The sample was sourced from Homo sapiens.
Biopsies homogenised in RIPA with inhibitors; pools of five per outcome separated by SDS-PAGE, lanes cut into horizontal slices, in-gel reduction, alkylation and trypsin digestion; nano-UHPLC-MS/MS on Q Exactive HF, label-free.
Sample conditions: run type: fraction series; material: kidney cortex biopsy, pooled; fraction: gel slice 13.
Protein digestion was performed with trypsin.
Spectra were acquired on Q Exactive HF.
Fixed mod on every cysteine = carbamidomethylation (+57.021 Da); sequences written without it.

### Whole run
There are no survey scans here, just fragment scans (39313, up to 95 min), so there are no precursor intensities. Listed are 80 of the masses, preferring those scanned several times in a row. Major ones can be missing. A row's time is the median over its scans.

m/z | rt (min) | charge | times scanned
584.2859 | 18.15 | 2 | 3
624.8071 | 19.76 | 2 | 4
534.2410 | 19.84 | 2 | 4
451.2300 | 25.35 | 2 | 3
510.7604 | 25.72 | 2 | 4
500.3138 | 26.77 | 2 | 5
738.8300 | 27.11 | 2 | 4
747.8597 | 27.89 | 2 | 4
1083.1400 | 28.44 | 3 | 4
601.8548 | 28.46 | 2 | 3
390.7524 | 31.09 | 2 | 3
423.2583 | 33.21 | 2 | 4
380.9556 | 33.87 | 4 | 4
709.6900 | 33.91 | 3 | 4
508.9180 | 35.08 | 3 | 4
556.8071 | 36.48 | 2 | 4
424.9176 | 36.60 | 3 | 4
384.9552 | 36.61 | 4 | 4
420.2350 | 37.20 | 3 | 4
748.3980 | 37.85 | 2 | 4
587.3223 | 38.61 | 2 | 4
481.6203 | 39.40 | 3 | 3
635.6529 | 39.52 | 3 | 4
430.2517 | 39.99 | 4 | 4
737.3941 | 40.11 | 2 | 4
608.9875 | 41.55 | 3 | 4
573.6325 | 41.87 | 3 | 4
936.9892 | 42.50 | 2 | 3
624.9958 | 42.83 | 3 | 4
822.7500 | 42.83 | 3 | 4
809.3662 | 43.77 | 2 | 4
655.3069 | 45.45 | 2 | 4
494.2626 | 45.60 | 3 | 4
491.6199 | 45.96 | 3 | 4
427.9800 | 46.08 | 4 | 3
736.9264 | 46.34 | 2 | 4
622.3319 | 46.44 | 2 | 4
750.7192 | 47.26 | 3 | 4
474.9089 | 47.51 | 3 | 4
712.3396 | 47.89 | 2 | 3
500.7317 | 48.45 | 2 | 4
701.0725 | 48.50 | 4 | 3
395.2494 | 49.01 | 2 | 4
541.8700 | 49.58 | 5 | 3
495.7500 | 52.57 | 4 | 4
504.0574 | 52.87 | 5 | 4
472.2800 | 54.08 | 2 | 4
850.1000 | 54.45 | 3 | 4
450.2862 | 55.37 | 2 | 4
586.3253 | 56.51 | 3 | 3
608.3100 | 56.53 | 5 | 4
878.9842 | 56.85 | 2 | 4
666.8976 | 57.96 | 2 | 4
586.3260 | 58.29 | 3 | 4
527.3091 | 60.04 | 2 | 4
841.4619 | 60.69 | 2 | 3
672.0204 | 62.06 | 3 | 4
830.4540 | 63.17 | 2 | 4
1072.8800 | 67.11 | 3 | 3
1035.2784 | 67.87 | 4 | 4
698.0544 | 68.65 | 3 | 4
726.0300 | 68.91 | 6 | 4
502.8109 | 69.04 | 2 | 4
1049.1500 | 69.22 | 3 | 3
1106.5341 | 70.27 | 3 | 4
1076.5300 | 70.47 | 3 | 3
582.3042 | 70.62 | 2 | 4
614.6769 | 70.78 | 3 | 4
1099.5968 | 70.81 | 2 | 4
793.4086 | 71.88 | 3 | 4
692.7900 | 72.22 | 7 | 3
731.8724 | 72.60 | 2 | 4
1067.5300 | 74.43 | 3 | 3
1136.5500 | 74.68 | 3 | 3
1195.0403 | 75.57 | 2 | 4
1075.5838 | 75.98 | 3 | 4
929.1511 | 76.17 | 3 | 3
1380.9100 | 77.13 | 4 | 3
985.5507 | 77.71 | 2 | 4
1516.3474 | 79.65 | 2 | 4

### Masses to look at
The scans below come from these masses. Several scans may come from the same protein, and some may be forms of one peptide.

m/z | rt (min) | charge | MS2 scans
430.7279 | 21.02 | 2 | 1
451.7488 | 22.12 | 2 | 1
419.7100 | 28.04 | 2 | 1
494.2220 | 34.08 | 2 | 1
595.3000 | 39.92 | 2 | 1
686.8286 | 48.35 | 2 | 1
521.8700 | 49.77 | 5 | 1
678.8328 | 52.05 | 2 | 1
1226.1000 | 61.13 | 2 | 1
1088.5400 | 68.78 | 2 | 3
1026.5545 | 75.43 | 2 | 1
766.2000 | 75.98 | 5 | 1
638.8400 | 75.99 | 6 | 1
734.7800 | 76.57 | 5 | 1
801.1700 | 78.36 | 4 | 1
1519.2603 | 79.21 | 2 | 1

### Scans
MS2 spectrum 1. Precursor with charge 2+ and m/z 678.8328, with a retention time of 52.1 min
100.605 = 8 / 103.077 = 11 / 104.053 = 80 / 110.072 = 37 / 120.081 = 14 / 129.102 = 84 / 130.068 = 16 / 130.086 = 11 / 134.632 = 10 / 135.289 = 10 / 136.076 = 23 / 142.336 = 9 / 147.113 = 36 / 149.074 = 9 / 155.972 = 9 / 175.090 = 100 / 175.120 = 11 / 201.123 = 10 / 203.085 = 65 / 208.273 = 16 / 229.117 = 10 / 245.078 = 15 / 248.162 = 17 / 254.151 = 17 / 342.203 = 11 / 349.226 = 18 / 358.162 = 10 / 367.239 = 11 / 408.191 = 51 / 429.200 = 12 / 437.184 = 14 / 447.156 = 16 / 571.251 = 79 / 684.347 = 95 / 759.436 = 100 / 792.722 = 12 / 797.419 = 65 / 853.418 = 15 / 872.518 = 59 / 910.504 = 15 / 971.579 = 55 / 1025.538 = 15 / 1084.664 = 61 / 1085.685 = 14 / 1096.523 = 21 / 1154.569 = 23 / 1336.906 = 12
Leading candidate: MAEDLILYCTK
Est. probability: 99%
Runners-up: none
Peak labels:
* 104.053 = M immonium
* 129.102 = y1-H2O
* 130.086 = y1-NH3
* 136.076 = Y immonium
* 147.113 = y1
* 175.090 = a2
* 201.123 = internal DL-CO
* 203.085 = b2
* 229.117 = internal DL
* 245.078 = internal ED
* 248.162 = y2
* 342.203 = internal DLI
* 358.162 = internal EDL
* 408.191 = y3
* 429.200 = internal AEDL
* 437.184 = internal LYC
* 447.156 = b4
* 571.251 = y4
* 684.347 = y5
* 797.419 = y6
* 910.504 = y7
* 1025.538 = y8
* 1154.569 = y9

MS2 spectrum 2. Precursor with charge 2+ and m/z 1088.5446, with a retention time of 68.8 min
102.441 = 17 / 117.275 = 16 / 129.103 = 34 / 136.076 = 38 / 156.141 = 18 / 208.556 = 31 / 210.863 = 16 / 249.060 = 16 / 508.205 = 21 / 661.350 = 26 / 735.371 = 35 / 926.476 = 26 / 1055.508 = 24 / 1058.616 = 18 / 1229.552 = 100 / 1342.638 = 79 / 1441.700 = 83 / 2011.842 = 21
Leading candidate: AGYTDKVVIGMDVAASEFFR
Est. probability: 90%
Runners-up: none
Peak labels:
* 136.076 = Y immonium
* 508.205 = b5
* 735.371 = b7
* 926.476 = y8
* 1229.552 = y11
* 1342.638 = y12
* 1441.700 = y13

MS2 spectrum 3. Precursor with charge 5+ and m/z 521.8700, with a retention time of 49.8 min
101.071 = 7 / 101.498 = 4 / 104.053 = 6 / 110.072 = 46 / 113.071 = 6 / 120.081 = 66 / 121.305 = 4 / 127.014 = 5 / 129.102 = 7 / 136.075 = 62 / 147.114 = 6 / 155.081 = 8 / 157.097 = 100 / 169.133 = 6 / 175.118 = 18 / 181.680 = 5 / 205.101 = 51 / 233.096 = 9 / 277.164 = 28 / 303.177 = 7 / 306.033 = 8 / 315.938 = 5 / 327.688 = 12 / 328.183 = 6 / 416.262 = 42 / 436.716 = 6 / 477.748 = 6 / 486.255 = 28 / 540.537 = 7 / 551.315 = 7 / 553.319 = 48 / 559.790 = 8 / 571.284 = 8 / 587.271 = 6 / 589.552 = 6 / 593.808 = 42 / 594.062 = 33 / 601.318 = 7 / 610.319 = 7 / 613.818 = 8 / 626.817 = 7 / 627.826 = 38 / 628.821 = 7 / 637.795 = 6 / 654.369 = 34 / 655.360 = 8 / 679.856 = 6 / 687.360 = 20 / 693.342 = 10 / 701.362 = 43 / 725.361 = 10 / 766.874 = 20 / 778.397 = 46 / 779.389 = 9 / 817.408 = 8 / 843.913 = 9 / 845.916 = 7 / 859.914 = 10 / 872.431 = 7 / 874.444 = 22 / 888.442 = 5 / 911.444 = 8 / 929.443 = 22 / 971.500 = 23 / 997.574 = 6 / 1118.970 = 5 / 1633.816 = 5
Leading candidate: TMVDRAEAERDVLFPGYTHLQR isolated at M+1
Est. probability: 99%
Runners-up: none
Peak labels:
* 101.071 = Q immonium
* 104.053 = M immonium
* 110.072 = H immonium
* 120.081 = F immonium
* 136.075 = Y immonium
* 155.081 = internal PG
* 175.118 = y1
* 205.101 = a2
* 233.096 = b2
* 277.164 = y4++
* 303.177 = y2
* 327.688 = y5++
* 416.262 = y3
* 477.748 = y8-NH3++
* 486.255 = y8++
* 553.319 = y4
* 559.790 = y9++
* 601.318 = y15+++
* 637.795 = b11++
* 654.369 = y5
* 817.408 = b14++
* 874.444 = y7
* 971.500 = y8
* 1633.816 = b14

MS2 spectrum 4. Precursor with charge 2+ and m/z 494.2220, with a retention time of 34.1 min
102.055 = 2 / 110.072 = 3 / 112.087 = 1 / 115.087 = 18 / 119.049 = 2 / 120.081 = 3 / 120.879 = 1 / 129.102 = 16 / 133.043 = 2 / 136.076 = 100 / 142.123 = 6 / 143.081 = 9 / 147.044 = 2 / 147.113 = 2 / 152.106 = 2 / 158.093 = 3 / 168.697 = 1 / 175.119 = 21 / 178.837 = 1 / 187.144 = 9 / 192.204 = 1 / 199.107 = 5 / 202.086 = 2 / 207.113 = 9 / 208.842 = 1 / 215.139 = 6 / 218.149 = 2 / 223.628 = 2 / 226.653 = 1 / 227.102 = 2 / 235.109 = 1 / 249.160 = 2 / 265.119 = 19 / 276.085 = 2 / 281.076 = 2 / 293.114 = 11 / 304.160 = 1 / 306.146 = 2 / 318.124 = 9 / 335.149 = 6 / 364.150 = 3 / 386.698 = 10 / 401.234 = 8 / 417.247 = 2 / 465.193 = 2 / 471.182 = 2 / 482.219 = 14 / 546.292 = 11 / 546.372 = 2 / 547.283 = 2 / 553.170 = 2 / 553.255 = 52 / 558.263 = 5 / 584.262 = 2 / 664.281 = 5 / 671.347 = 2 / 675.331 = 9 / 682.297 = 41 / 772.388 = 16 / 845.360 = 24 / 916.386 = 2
Leading candidate: AAYEAFCR
Est. probability: 99%
Runners-up: none
Peak labels:
* 102.055 = E immonium
* 112.087 = R-NH3 immonium
* 115.087 = a2
* 120.081 = F immonium
* 133.043 = C(cam) immonium
* 136.076 = Y immonium
* 143.081 = b2
* 158.093 = y1-NH3
* 175.119 = y1
* 207.113 = internal AY-CO
* 235.109 = internal AY
* 265.119 = internal YE-CO
* 293.114 = internal YE
* 306.146 = b3
* 318.124 = y2-NH3
* 335.149 = y2
* 364.150 = internal AYE
* 465.193 = y3-NH3
* 482.219 = y3
* 553.255 = y4
* 664.281 = y5-H2O
* 682.297 = y5
* 845.360 = y6

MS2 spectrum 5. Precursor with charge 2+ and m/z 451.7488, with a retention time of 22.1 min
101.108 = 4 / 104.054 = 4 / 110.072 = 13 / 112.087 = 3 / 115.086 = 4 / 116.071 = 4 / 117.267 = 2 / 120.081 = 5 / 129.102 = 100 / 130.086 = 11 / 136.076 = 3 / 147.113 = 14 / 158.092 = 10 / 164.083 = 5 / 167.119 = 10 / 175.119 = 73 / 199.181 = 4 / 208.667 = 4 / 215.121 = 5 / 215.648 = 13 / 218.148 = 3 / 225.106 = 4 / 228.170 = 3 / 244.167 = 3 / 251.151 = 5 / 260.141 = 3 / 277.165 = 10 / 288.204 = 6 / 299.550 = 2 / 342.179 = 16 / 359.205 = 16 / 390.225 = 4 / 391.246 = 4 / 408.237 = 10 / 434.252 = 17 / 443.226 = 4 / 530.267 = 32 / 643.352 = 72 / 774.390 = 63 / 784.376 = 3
Leading candidate: KMLGNPSR
Est. probability: 99%
Runners-up: none
Peak labels:
* 101.108 = a1
* 104.054 = M immonium
* 112.087 = R-NH3 immonium
* 158.092 = y1-NH3
* 175.119 = y1
* 260.141 = b2
* 342.179 = y3-NH3
* 359.205 = y3
* 530.267 = y5
* 643.352 = y6
* 774.390 = y7

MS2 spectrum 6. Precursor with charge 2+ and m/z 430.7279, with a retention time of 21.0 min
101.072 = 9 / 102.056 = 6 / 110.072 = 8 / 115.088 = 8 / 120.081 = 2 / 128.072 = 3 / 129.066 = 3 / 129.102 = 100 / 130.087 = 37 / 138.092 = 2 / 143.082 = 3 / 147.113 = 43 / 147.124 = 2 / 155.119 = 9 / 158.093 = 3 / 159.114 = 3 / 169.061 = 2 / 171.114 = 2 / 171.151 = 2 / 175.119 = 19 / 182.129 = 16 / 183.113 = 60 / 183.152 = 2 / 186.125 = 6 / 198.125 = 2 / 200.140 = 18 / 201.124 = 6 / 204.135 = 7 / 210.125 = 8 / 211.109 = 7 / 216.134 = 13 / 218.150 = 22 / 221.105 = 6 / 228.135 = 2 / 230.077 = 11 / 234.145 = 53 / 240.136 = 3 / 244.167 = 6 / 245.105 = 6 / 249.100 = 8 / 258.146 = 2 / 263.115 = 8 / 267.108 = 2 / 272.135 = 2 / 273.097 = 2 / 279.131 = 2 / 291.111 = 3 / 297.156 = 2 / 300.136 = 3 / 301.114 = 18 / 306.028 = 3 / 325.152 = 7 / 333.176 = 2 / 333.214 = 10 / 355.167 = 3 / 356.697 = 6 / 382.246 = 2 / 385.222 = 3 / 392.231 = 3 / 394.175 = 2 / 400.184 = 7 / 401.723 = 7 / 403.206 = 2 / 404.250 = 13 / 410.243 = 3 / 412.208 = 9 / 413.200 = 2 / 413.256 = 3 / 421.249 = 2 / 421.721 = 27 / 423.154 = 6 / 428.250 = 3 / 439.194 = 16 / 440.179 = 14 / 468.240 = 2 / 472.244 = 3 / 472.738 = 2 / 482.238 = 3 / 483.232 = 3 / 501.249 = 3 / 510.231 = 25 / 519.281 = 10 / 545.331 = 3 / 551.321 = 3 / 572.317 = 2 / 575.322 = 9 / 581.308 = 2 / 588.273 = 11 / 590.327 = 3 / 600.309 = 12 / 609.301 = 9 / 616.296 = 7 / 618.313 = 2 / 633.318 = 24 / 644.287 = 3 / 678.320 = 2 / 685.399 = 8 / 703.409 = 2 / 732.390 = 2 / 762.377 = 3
Leading candidate: QVNDAVSK
Est. probability: 99%
Runners-up: none
Peak labels:
* 101.072 = a1
* 129.102 = y1-H2O
* 130.087 = y1-NH3
* 147.113 = y1
* 171.114 = internal AV
* 200.140 = a2
* 210.125 = b2-H2O
* 211.109 = b2-NH3
* 216.134 = y2-H2O
* 228.135 = b2
* 230.077 = internal ND
* 234.145 = y2
* 240.136 = internal AVS-H2O
* 258.146 = internal AVS
* 301.114 = internal NDA
* 325.152 = b3-NH3
* 333.214 = y3
* 400.184 = internal VNDA
* 404.250 = y4
* 421.721 = precursor-H2O++
* 439.194 = b4-H2O
* 440.179 = b4-NH3
* 510.231 = b5-H2O
* 519.281 = y5
* 609.301 = b6-H2O
* 616.296 = y6-NH3
* 633.318 = y6
* 732.390 = y7

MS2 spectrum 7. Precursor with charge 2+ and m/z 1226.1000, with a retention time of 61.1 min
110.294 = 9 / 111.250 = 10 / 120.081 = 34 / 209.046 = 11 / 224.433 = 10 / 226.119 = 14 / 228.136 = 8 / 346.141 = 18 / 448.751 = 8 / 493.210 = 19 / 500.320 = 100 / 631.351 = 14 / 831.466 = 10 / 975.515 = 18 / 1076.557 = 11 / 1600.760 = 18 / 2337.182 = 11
Leading candidate: EFSFVQLSDAYSTGSSLMPQKK isolated at M+1
Est. probability: 60%
Runners-up: none
Peak labels:
* 120.081 = F immonium
* 346.141 = b3-H2O
* 493.210 = b4-H2O
* 500.320 = y4
* 631.351 = y5
* 831.466 = y7
* 975.515 = y9
* 1076.557 = y10

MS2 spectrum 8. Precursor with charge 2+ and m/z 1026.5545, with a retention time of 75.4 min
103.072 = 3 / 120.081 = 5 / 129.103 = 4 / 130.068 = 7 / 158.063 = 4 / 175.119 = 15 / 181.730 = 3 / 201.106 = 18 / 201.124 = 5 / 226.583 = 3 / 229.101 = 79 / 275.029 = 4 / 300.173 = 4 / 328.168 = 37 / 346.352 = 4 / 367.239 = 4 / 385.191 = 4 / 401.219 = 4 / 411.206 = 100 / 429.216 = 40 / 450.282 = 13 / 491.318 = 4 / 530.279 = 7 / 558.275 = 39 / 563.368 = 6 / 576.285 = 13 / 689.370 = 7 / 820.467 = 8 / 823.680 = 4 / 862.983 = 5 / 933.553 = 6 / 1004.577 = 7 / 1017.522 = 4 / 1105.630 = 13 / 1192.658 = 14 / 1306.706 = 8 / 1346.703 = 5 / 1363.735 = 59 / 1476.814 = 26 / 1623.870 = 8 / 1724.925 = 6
Leading candidate: [+26.0157]-MAVTFIGNSTAIQELFKR
Est. probability: 90%
Runners-up: none
Peak labels:
* 120.081 = F immonium
* 130.068 = a1
* 158.063 = b1
* 175.119 = y1
* 201.106 = a2
* 201.124 = internal VT
* 229.101 = b2
* 300.173 = a3
* 328.168 = b3
* 401.219 = a4
* 411.206 = b4-H2O
* 429.216 = b4
* 450.282 = y3
* 558.275 = b5-H2O
* 563.368 = y4
* 576.285 = b5
* 689.370 = b6
* 820.467 = y6
* 862.983 = y15++
* 933.553 = y7
* 1004.577 = y8
* 1105.630 = y9
* 1192.658 = y10
* 1306.706 = y11
* 1346.703 = y12-NH3
* 1363.735 = y12
* 1476.814 = y13
* 1623.870 = y14
* 1724.925 = y15

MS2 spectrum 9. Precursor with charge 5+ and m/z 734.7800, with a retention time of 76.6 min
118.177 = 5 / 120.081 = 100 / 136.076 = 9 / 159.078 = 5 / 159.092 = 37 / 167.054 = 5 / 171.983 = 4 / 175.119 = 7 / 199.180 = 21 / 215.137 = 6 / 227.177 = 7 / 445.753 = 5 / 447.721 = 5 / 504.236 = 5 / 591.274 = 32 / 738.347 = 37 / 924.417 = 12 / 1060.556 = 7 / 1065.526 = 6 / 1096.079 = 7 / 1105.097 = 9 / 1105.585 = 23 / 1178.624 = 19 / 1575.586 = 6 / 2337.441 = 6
Leading candidate: IITAESGKPLKEAHGEILYSAFFLEWFSEEAR isolated at M+1
Est. probability: 90%
Runners-up: none
Peak labels:
* 120.081 = F immonium
* 136.076 = Y immonium
* 159.078 = internal SA
* 159.092 = W immonium
* 175.119 = y1
* 199.180 = a2
* 227.177 = b2
* 504.236 = y4
* 591.274 = y5
* 738.347 = y6
* 924.417 = y7
* 1060.556 = b20-H2O++
* 1096.079 = b21-H2O++
* 1105.097 = b21++
* 1178.624 = b22++

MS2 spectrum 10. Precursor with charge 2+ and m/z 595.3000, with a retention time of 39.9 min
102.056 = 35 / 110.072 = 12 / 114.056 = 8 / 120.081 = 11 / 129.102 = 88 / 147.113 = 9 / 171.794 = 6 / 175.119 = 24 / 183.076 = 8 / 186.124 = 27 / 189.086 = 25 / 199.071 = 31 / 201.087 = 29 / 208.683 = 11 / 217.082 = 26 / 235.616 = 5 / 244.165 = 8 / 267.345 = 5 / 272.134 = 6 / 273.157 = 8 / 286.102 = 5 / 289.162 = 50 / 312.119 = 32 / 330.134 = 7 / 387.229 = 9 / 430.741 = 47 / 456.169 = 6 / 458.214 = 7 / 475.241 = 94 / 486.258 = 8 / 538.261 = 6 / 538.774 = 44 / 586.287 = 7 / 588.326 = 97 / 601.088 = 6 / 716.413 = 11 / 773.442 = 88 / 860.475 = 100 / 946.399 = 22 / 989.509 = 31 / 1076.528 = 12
Leading candidate: [+42.0106]-ASESGKLWGGR
Est. probability: 99%
Runners-up: none
Peak labels:
* 102.056 = E immonium
* 114.056 = b1
* 175.119 = y1
* 183.076 = b2-H2O
* 186.124 = internal GK
* 189.086 = internal SE-CO
* 199.071 = internal SE-H2O
* 201.087 = b2
* 217.082 = internal SE
* 272.134 = y3-NH3
* 273.157 = internal SGK
* 289.162 = y3
* 312.119 = b3-H2O
* 330.134 = b3
* 387.229 = y7++
* 430.741 = y8++
* 456.169 = b5-H2O
* 458.214 = y4-NH3
* 475.241 = y4
* 486.258 = y9-H2O++
* 538.774 = y10++
* 586.287 = precursor-H2O++
* 588.326 = y5
* 716.413 = y6
* 773.442 = y7
* 860.475 = y8
* 989.509 = y9

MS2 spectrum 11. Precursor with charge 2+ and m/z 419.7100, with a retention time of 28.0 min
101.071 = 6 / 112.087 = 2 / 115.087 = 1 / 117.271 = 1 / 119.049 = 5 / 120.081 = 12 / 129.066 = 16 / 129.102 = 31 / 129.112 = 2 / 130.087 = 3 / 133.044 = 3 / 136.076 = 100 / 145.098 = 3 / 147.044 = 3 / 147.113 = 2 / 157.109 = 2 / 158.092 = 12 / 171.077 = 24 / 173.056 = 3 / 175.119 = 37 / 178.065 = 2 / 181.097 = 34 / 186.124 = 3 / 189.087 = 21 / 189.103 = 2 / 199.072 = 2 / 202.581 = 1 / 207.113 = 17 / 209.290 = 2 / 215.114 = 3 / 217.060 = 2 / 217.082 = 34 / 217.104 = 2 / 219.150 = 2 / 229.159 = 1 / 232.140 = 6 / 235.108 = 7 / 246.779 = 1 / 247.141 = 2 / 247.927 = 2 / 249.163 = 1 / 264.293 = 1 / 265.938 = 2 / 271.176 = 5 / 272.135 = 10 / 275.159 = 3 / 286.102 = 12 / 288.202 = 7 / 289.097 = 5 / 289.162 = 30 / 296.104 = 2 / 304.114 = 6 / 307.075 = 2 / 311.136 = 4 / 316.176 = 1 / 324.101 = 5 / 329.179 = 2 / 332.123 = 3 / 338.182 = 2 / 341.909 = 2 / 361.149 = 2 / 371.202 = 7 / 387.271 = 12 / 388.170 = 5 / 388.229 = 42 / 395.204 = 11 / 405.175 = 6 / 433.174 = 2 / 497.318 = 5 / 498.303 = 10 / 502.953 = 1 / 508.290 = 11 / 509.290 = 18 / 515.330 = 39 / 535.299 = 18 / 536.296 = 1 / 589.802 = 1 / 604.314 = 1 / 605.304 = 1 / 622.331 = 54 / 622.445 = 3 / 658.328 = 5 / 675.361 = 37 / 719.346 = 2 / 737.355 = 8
Leading candidate: TDSFVGGR
Est. probability: 90%
Runners-up: none
Peak labels:
* 112.087 = R-NH3 immonium
* 120.081 = F immonium
* 129.112 = R immonium
* 157.109 = y1-H2O
* 158.092 = y1-NH3
* 175.119 = y1
* 189.087 = a2
* 199.072 = b2-H2O
* 215.114 = y2-NH3
* 217.082 = b2
* 232.140 = y2
* 272.135 = y3-NH3
* 286.102 = b3-H2O
* 289.162 = y3
* 304.114 = b3
* 371.202 = y4-NH3
* 388.229 = y4
* 433.174 = b4-H2O
* 535.299 = y5
* 604.314 = y6-H2O
* 605.304 = y6-NH3
* 622.331 = y6
* 719.346 = y7-H2O
* 737.355 = y7

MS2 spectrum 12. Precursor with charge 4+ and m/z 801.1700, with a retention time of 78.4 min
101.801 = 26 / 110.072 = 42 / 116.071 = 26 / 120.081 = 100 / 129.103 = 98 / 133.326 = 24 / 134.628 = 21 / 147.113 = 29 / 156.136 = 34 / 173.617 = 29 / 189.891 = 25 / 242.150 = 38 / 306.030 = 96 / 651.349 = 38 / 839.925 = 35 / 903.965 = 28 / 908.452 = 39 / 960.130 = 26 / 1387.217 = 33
Leading candidate: AGLLTKAEMDQILHGLDKVAEEWAQGTFK isolated at M+2
Est. probability: 60%
Runners-up: none
Peak labels:
* 110.072 = H immonium
* 120.081 = F immonium
* 129.103 = y1-H2O
* 147.113 = y1
* 242.150 = b3
* 651.349 = y6
* 839.925 = y15++
* 903.965 = b17++
* 908.452 = y16++

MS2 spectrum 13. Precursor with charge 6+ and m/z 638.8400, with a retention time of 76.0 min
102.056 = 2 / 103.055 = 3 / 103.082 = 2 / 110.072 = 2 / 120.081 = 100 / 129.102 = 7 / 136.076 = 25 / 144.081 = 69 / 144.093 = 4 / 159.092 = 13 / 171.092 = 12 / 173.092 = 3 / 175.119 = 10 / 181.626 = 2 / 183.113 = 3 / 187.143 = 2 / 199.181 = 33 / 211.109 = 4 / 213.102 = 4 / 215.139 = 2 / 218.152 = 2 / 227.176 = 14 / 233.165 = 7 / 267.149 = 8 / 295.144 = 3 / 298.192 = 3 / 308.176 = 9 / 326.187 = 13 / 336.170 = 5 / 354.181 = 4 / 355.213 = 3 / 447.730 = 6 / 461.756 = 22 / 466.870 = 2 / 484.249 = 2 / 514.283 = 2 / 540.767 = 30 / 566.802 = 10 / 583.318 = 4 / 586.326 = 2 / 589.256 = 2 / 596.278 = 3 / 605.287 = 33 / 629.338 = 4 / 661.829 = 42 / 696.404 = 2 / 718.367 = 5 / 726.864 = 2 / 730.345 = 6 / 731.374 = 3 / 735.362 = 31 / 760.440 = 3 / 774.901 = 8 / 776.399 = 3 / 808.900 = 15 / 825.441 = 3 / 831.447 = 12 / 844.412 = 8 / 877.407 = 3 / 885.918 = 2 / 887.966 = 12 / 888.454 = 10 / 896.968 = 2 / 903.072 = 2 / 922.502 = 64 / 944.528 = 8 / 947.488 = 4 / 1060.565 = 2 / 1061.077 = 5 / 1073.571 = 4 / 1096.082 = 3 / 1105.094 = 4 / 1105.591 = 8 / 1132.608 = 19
Leading candidate: IITAESGKPLKEAHGEILYSAFFLEWFSEEARR isolated at M+3
Est. probability: 90%
Runners-up: none
Peak labels:
* 102.056 = E immonium
* 110.072 = H immonium
* 120.081 = F immonium
* 136.076 = Y immonium
* 159.092 = W immonium
* 173.092 = internal TA
* 175.119 = y1
* 187.143 = internal IT-CO
* 199.181 = a2
* 215.139 = internal IT
* 227.176 = b2
* 267.149 = internal FF-CO
* 295.144 = internal FF
* 447.730 = y7++
* 540.767 = y8++
* 596.278 = y9-H2O++
* 605.287 = y9++
* 661.829 = y10++
* 730.345 = y6-NH3
* 735.362 = y11++
* 808.900 = y12++
* 831.447 = b16++
* 844.412 = y13++
* 877.407 = y7-NH3
* 944.528 = b18++
* 1060.565 = b20-H2O++
* 1061.077 = b20-NH3++
* 1096.082 = b21-H2O++
* 1105.094 = b21++
* 1105.591 = b21++ isotope

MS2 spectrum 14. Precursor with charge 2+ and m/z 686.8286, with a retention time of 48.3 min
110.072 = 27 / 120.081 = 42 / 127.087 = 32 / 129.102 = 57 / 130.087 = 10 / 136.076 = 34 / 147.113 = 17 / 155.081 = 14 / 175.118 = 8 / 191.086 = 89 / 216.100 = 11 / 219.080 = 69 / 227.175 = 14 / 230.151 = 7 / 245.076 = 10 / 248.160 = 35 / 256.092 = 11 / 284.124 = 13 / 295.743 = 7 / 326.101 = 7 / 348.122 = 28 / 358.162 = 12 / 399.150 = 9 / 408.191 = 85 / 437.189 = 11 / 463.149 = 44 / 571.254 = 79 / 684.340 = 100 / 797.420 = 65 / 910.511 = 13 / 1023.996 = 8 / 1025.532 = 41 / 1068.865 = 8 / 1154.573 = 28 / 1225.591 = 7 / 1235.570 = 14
Against scan 1, this peptide measures about 15.99 Da heavier. Shared peaks include scan 1's y2, y3, y4, y5, y6, y7, y8 and y9. Shifted by that mass: that scan's b2 to 219.080, b4 to 463.149.
Leading candidate: M[+15.9949]AEDLILYCTK
Est. probability: 99%
Runners-up: none
Peak labels:
* 129.102 = y1-H2O
* 130.087 = y1-NH3
* 136.076 = Y immonium
* 147.113 = y1
* 155.081 = b2-CH4SO
* 191.086 = a2
* 219.080 = b2
* 227.175 = internal LI
* 230.151 = y2-H2O
* 245.076 = internal ED
* 248.160 = y2
* 284.124 = b3-CH4SO
* 348.122 = b3
* 358.162 = internal EDL
* 399.150 = b4-CH4SO
* 408.191 = y3
* 437.189 = internal LYC
* 463.149 = b4
* 571.254 = y4
* 684.340 = y5
* 797.420 = y6
* 910.511 = y7
* 1025.532 = y8
* 1154.573 = y9

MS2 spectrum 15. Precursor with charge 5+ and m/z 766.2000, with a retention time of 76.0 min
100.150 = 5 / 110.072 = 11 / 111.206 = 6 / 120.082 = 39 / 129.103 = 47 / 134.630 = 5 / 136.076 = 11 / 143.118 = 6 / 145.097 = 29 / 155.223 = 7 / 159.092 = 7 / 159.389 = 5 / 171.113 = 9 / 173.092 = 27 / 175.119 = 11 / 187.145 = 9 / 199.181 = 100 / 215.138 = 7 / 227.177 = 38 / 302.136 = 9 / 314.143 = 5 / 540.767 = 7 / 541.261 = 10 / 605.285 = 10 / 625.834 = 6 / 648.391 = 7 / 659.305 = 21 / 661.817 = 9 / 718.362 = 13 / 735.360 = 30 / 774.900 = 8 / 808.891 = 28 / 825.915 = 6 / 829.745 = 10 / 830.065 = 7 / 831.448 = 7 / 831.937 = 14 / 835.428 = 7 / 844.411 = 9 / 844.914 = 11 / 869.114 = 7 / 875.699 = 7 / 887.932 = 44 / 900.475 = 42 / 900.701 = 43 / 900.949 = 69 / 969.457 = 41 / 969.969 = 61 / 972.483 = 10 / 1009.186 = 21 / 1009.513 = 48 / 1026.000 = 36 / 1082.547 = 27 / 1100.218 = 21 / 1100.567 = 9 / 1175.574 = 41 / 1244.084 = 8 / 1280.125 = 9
Leading candidate: IITAESGKPLKEAHGEILYSAFFLEWFSEEARR isolated at M+2
Est. probability: 90%
Runners-up: none
Peak labels:
* 110.072 = H immonium
* 120.082 = F immonium
* 136.076 = Y immonium
* 145.097 = internal TA-CO
* 159.092 = W immonium
* 173.092 = internal TA
* 175.119 = y1
* 187.145 = internal IT-CO
* 199.181 = a2
* 215.138 = internal IT
* 227.177 = b2
* 302.136 = internal TAE
* 540.767 = y8++
* 605.285 = y9++
* 661.817 = y10++
* 735.360 = y11++
* 808.891 = y12++
* 829.745 = y20+++
* 831.448 = b16++
* 844.411 = y13++
* 844.914 = y13++ isotope
* 887.932 = y14++
* 969.457 = y15++
* 1009.186 = y25+++
* 1009.513 = y25+++ isotope
* 1026.000 = y16++
* 1082.547 = y17++
* 1175.574 = y19++
* 1244.084 = y20++

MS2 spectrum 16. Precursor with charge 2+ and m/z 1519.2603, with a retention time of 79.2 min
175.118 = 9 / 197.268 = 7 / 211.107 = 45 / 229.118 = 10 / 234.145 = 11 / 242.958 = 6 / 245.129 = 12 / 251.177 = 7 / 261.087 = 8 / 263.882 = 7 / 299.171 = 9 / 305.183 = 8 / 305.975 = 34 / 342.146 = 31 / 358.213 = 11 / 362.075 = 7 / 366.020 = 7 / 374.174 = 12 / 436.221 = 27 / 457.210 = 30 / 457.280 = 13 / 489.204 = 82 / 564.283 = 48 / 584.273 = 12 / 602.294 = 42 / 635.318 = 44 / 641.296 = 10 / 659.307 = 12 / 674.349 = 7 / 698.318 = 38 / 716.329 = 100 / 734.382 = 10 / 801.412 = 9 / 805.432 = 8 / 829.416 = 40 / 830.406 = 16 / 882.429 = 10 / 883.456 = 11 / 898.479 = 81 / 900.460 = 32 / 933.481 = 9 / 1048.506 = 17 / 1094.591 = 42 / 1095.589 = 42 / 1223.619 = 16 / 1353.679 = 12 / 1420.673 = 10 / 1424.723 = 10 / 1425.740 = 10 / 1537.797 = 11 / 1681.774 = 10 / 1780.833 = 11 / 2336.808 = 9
Leading candidate: [+42.0106]-VSMELGGLAPFIVFDSANVDQAVAGAMASK
Est. probability: 90%
Runners-up: none
Peak labels:
* 211.107 = b2-H2O
* 229.118 = b2
* 234.145 = y2
* 245.129 = internal PF
* 299.171 = internal QAV
* 305.183 = y3
* 342.146 = b3-H2O
* 358.213 = internal PFI
* 374.174 = internal MEL
* 436.221 = y4
* 457.280 = internal PFIV
* 489.204 = b4
* 564.283 = y6
* 584.273 = b5-H2O
* 602.294 = b5
* 635.318 = y7
* 641.296 = b6-H2O
* 659.307 = b6
* 698.318 = b7-H2O
* 716.329 = b7
* 734.382 = y8
* 801.412 = a8
* 805.432 = y9
* 829.416 = b8
* 882.429 = b9-H2O
* 900.460 = b9
* 933.481 = y10
* 1048.506 = y11
* 1681.774 = y17
* 1780.833 = y18

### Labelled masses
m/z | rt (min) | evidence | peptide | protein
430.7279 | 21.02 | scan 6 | QVNDAVSK | ALDH5A1
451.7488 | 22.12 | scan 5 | KMLGNPSR | FKBP8
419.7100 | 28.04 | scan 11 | TDSFVGGR | ALDH5A1
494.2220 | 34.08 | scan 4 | AAYEAFCR | ALDH5A1
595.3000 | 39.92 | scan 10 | [+42.0106]-ASESGKLWGGR | ASL
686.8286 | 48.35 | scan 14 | M[+15.9949]AEDLILYCTK | ASL
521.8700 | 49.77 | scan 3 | TMVDRAEAERDVLFPGYTHLQR isolated at M+1 | ASL
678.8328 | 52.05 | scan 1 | MAEDLILYCTK | ASL
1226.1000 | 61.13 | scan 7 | EFSFVQLSDAYSTGSSLMPQKK isolated at M+1 (uncertain) | ASL, if the peptide is right
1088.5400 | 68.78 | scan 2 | AGYTDKVVIGMDVAASEFFR | ENO1
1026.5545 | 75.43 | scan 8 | [+26.0157]-MAVTFIGNSTAIQELFKR | TUBB
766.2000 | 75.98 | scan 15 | IITAESGKPLKEAHGEILYSAFFLEWFSEEARR isolated at M+2 | ALDH5A1
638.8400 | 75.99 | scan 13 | IITAESGKPLKEAHGEILYSAFFLEWFSEEARR isolated at M+3 | ALDH5A1
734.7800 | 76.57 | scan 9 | IITAESGKPLKEAHGEILYSAFFLEWFSEEAR isolated at M+1 | ALDH5A1
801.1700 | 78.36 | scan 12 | AGLLTKAEMDQILHGLDKVAEEWAQGTFK isolated at M+2 (uncertain) | ASL, if the peptide is right
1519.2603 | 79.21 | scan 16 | [+42.0106]-VSMELGGLAPFIVFDSANVDQAVAGAMASK | ALDH5A1

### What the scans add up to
- Scans 1, 3, 10 and 14: 3 peptides of Argininosuccinate lyase (ASL, P04424). These scans cover residues 2-12, 142-163 and 256-266 of its 464 residues. Scans 7 and 12 may belong here too.
- Scans 4, 6, 9, 11, 13, 15 and 16: 6 peptides of Succinate-semialdehyde dehydrogenase, mitochondrial (ALDH5A1, P51649). These scans cover residues 61-68, 104-111, 141-173, 303-332 and 395-402 of its 535 residues.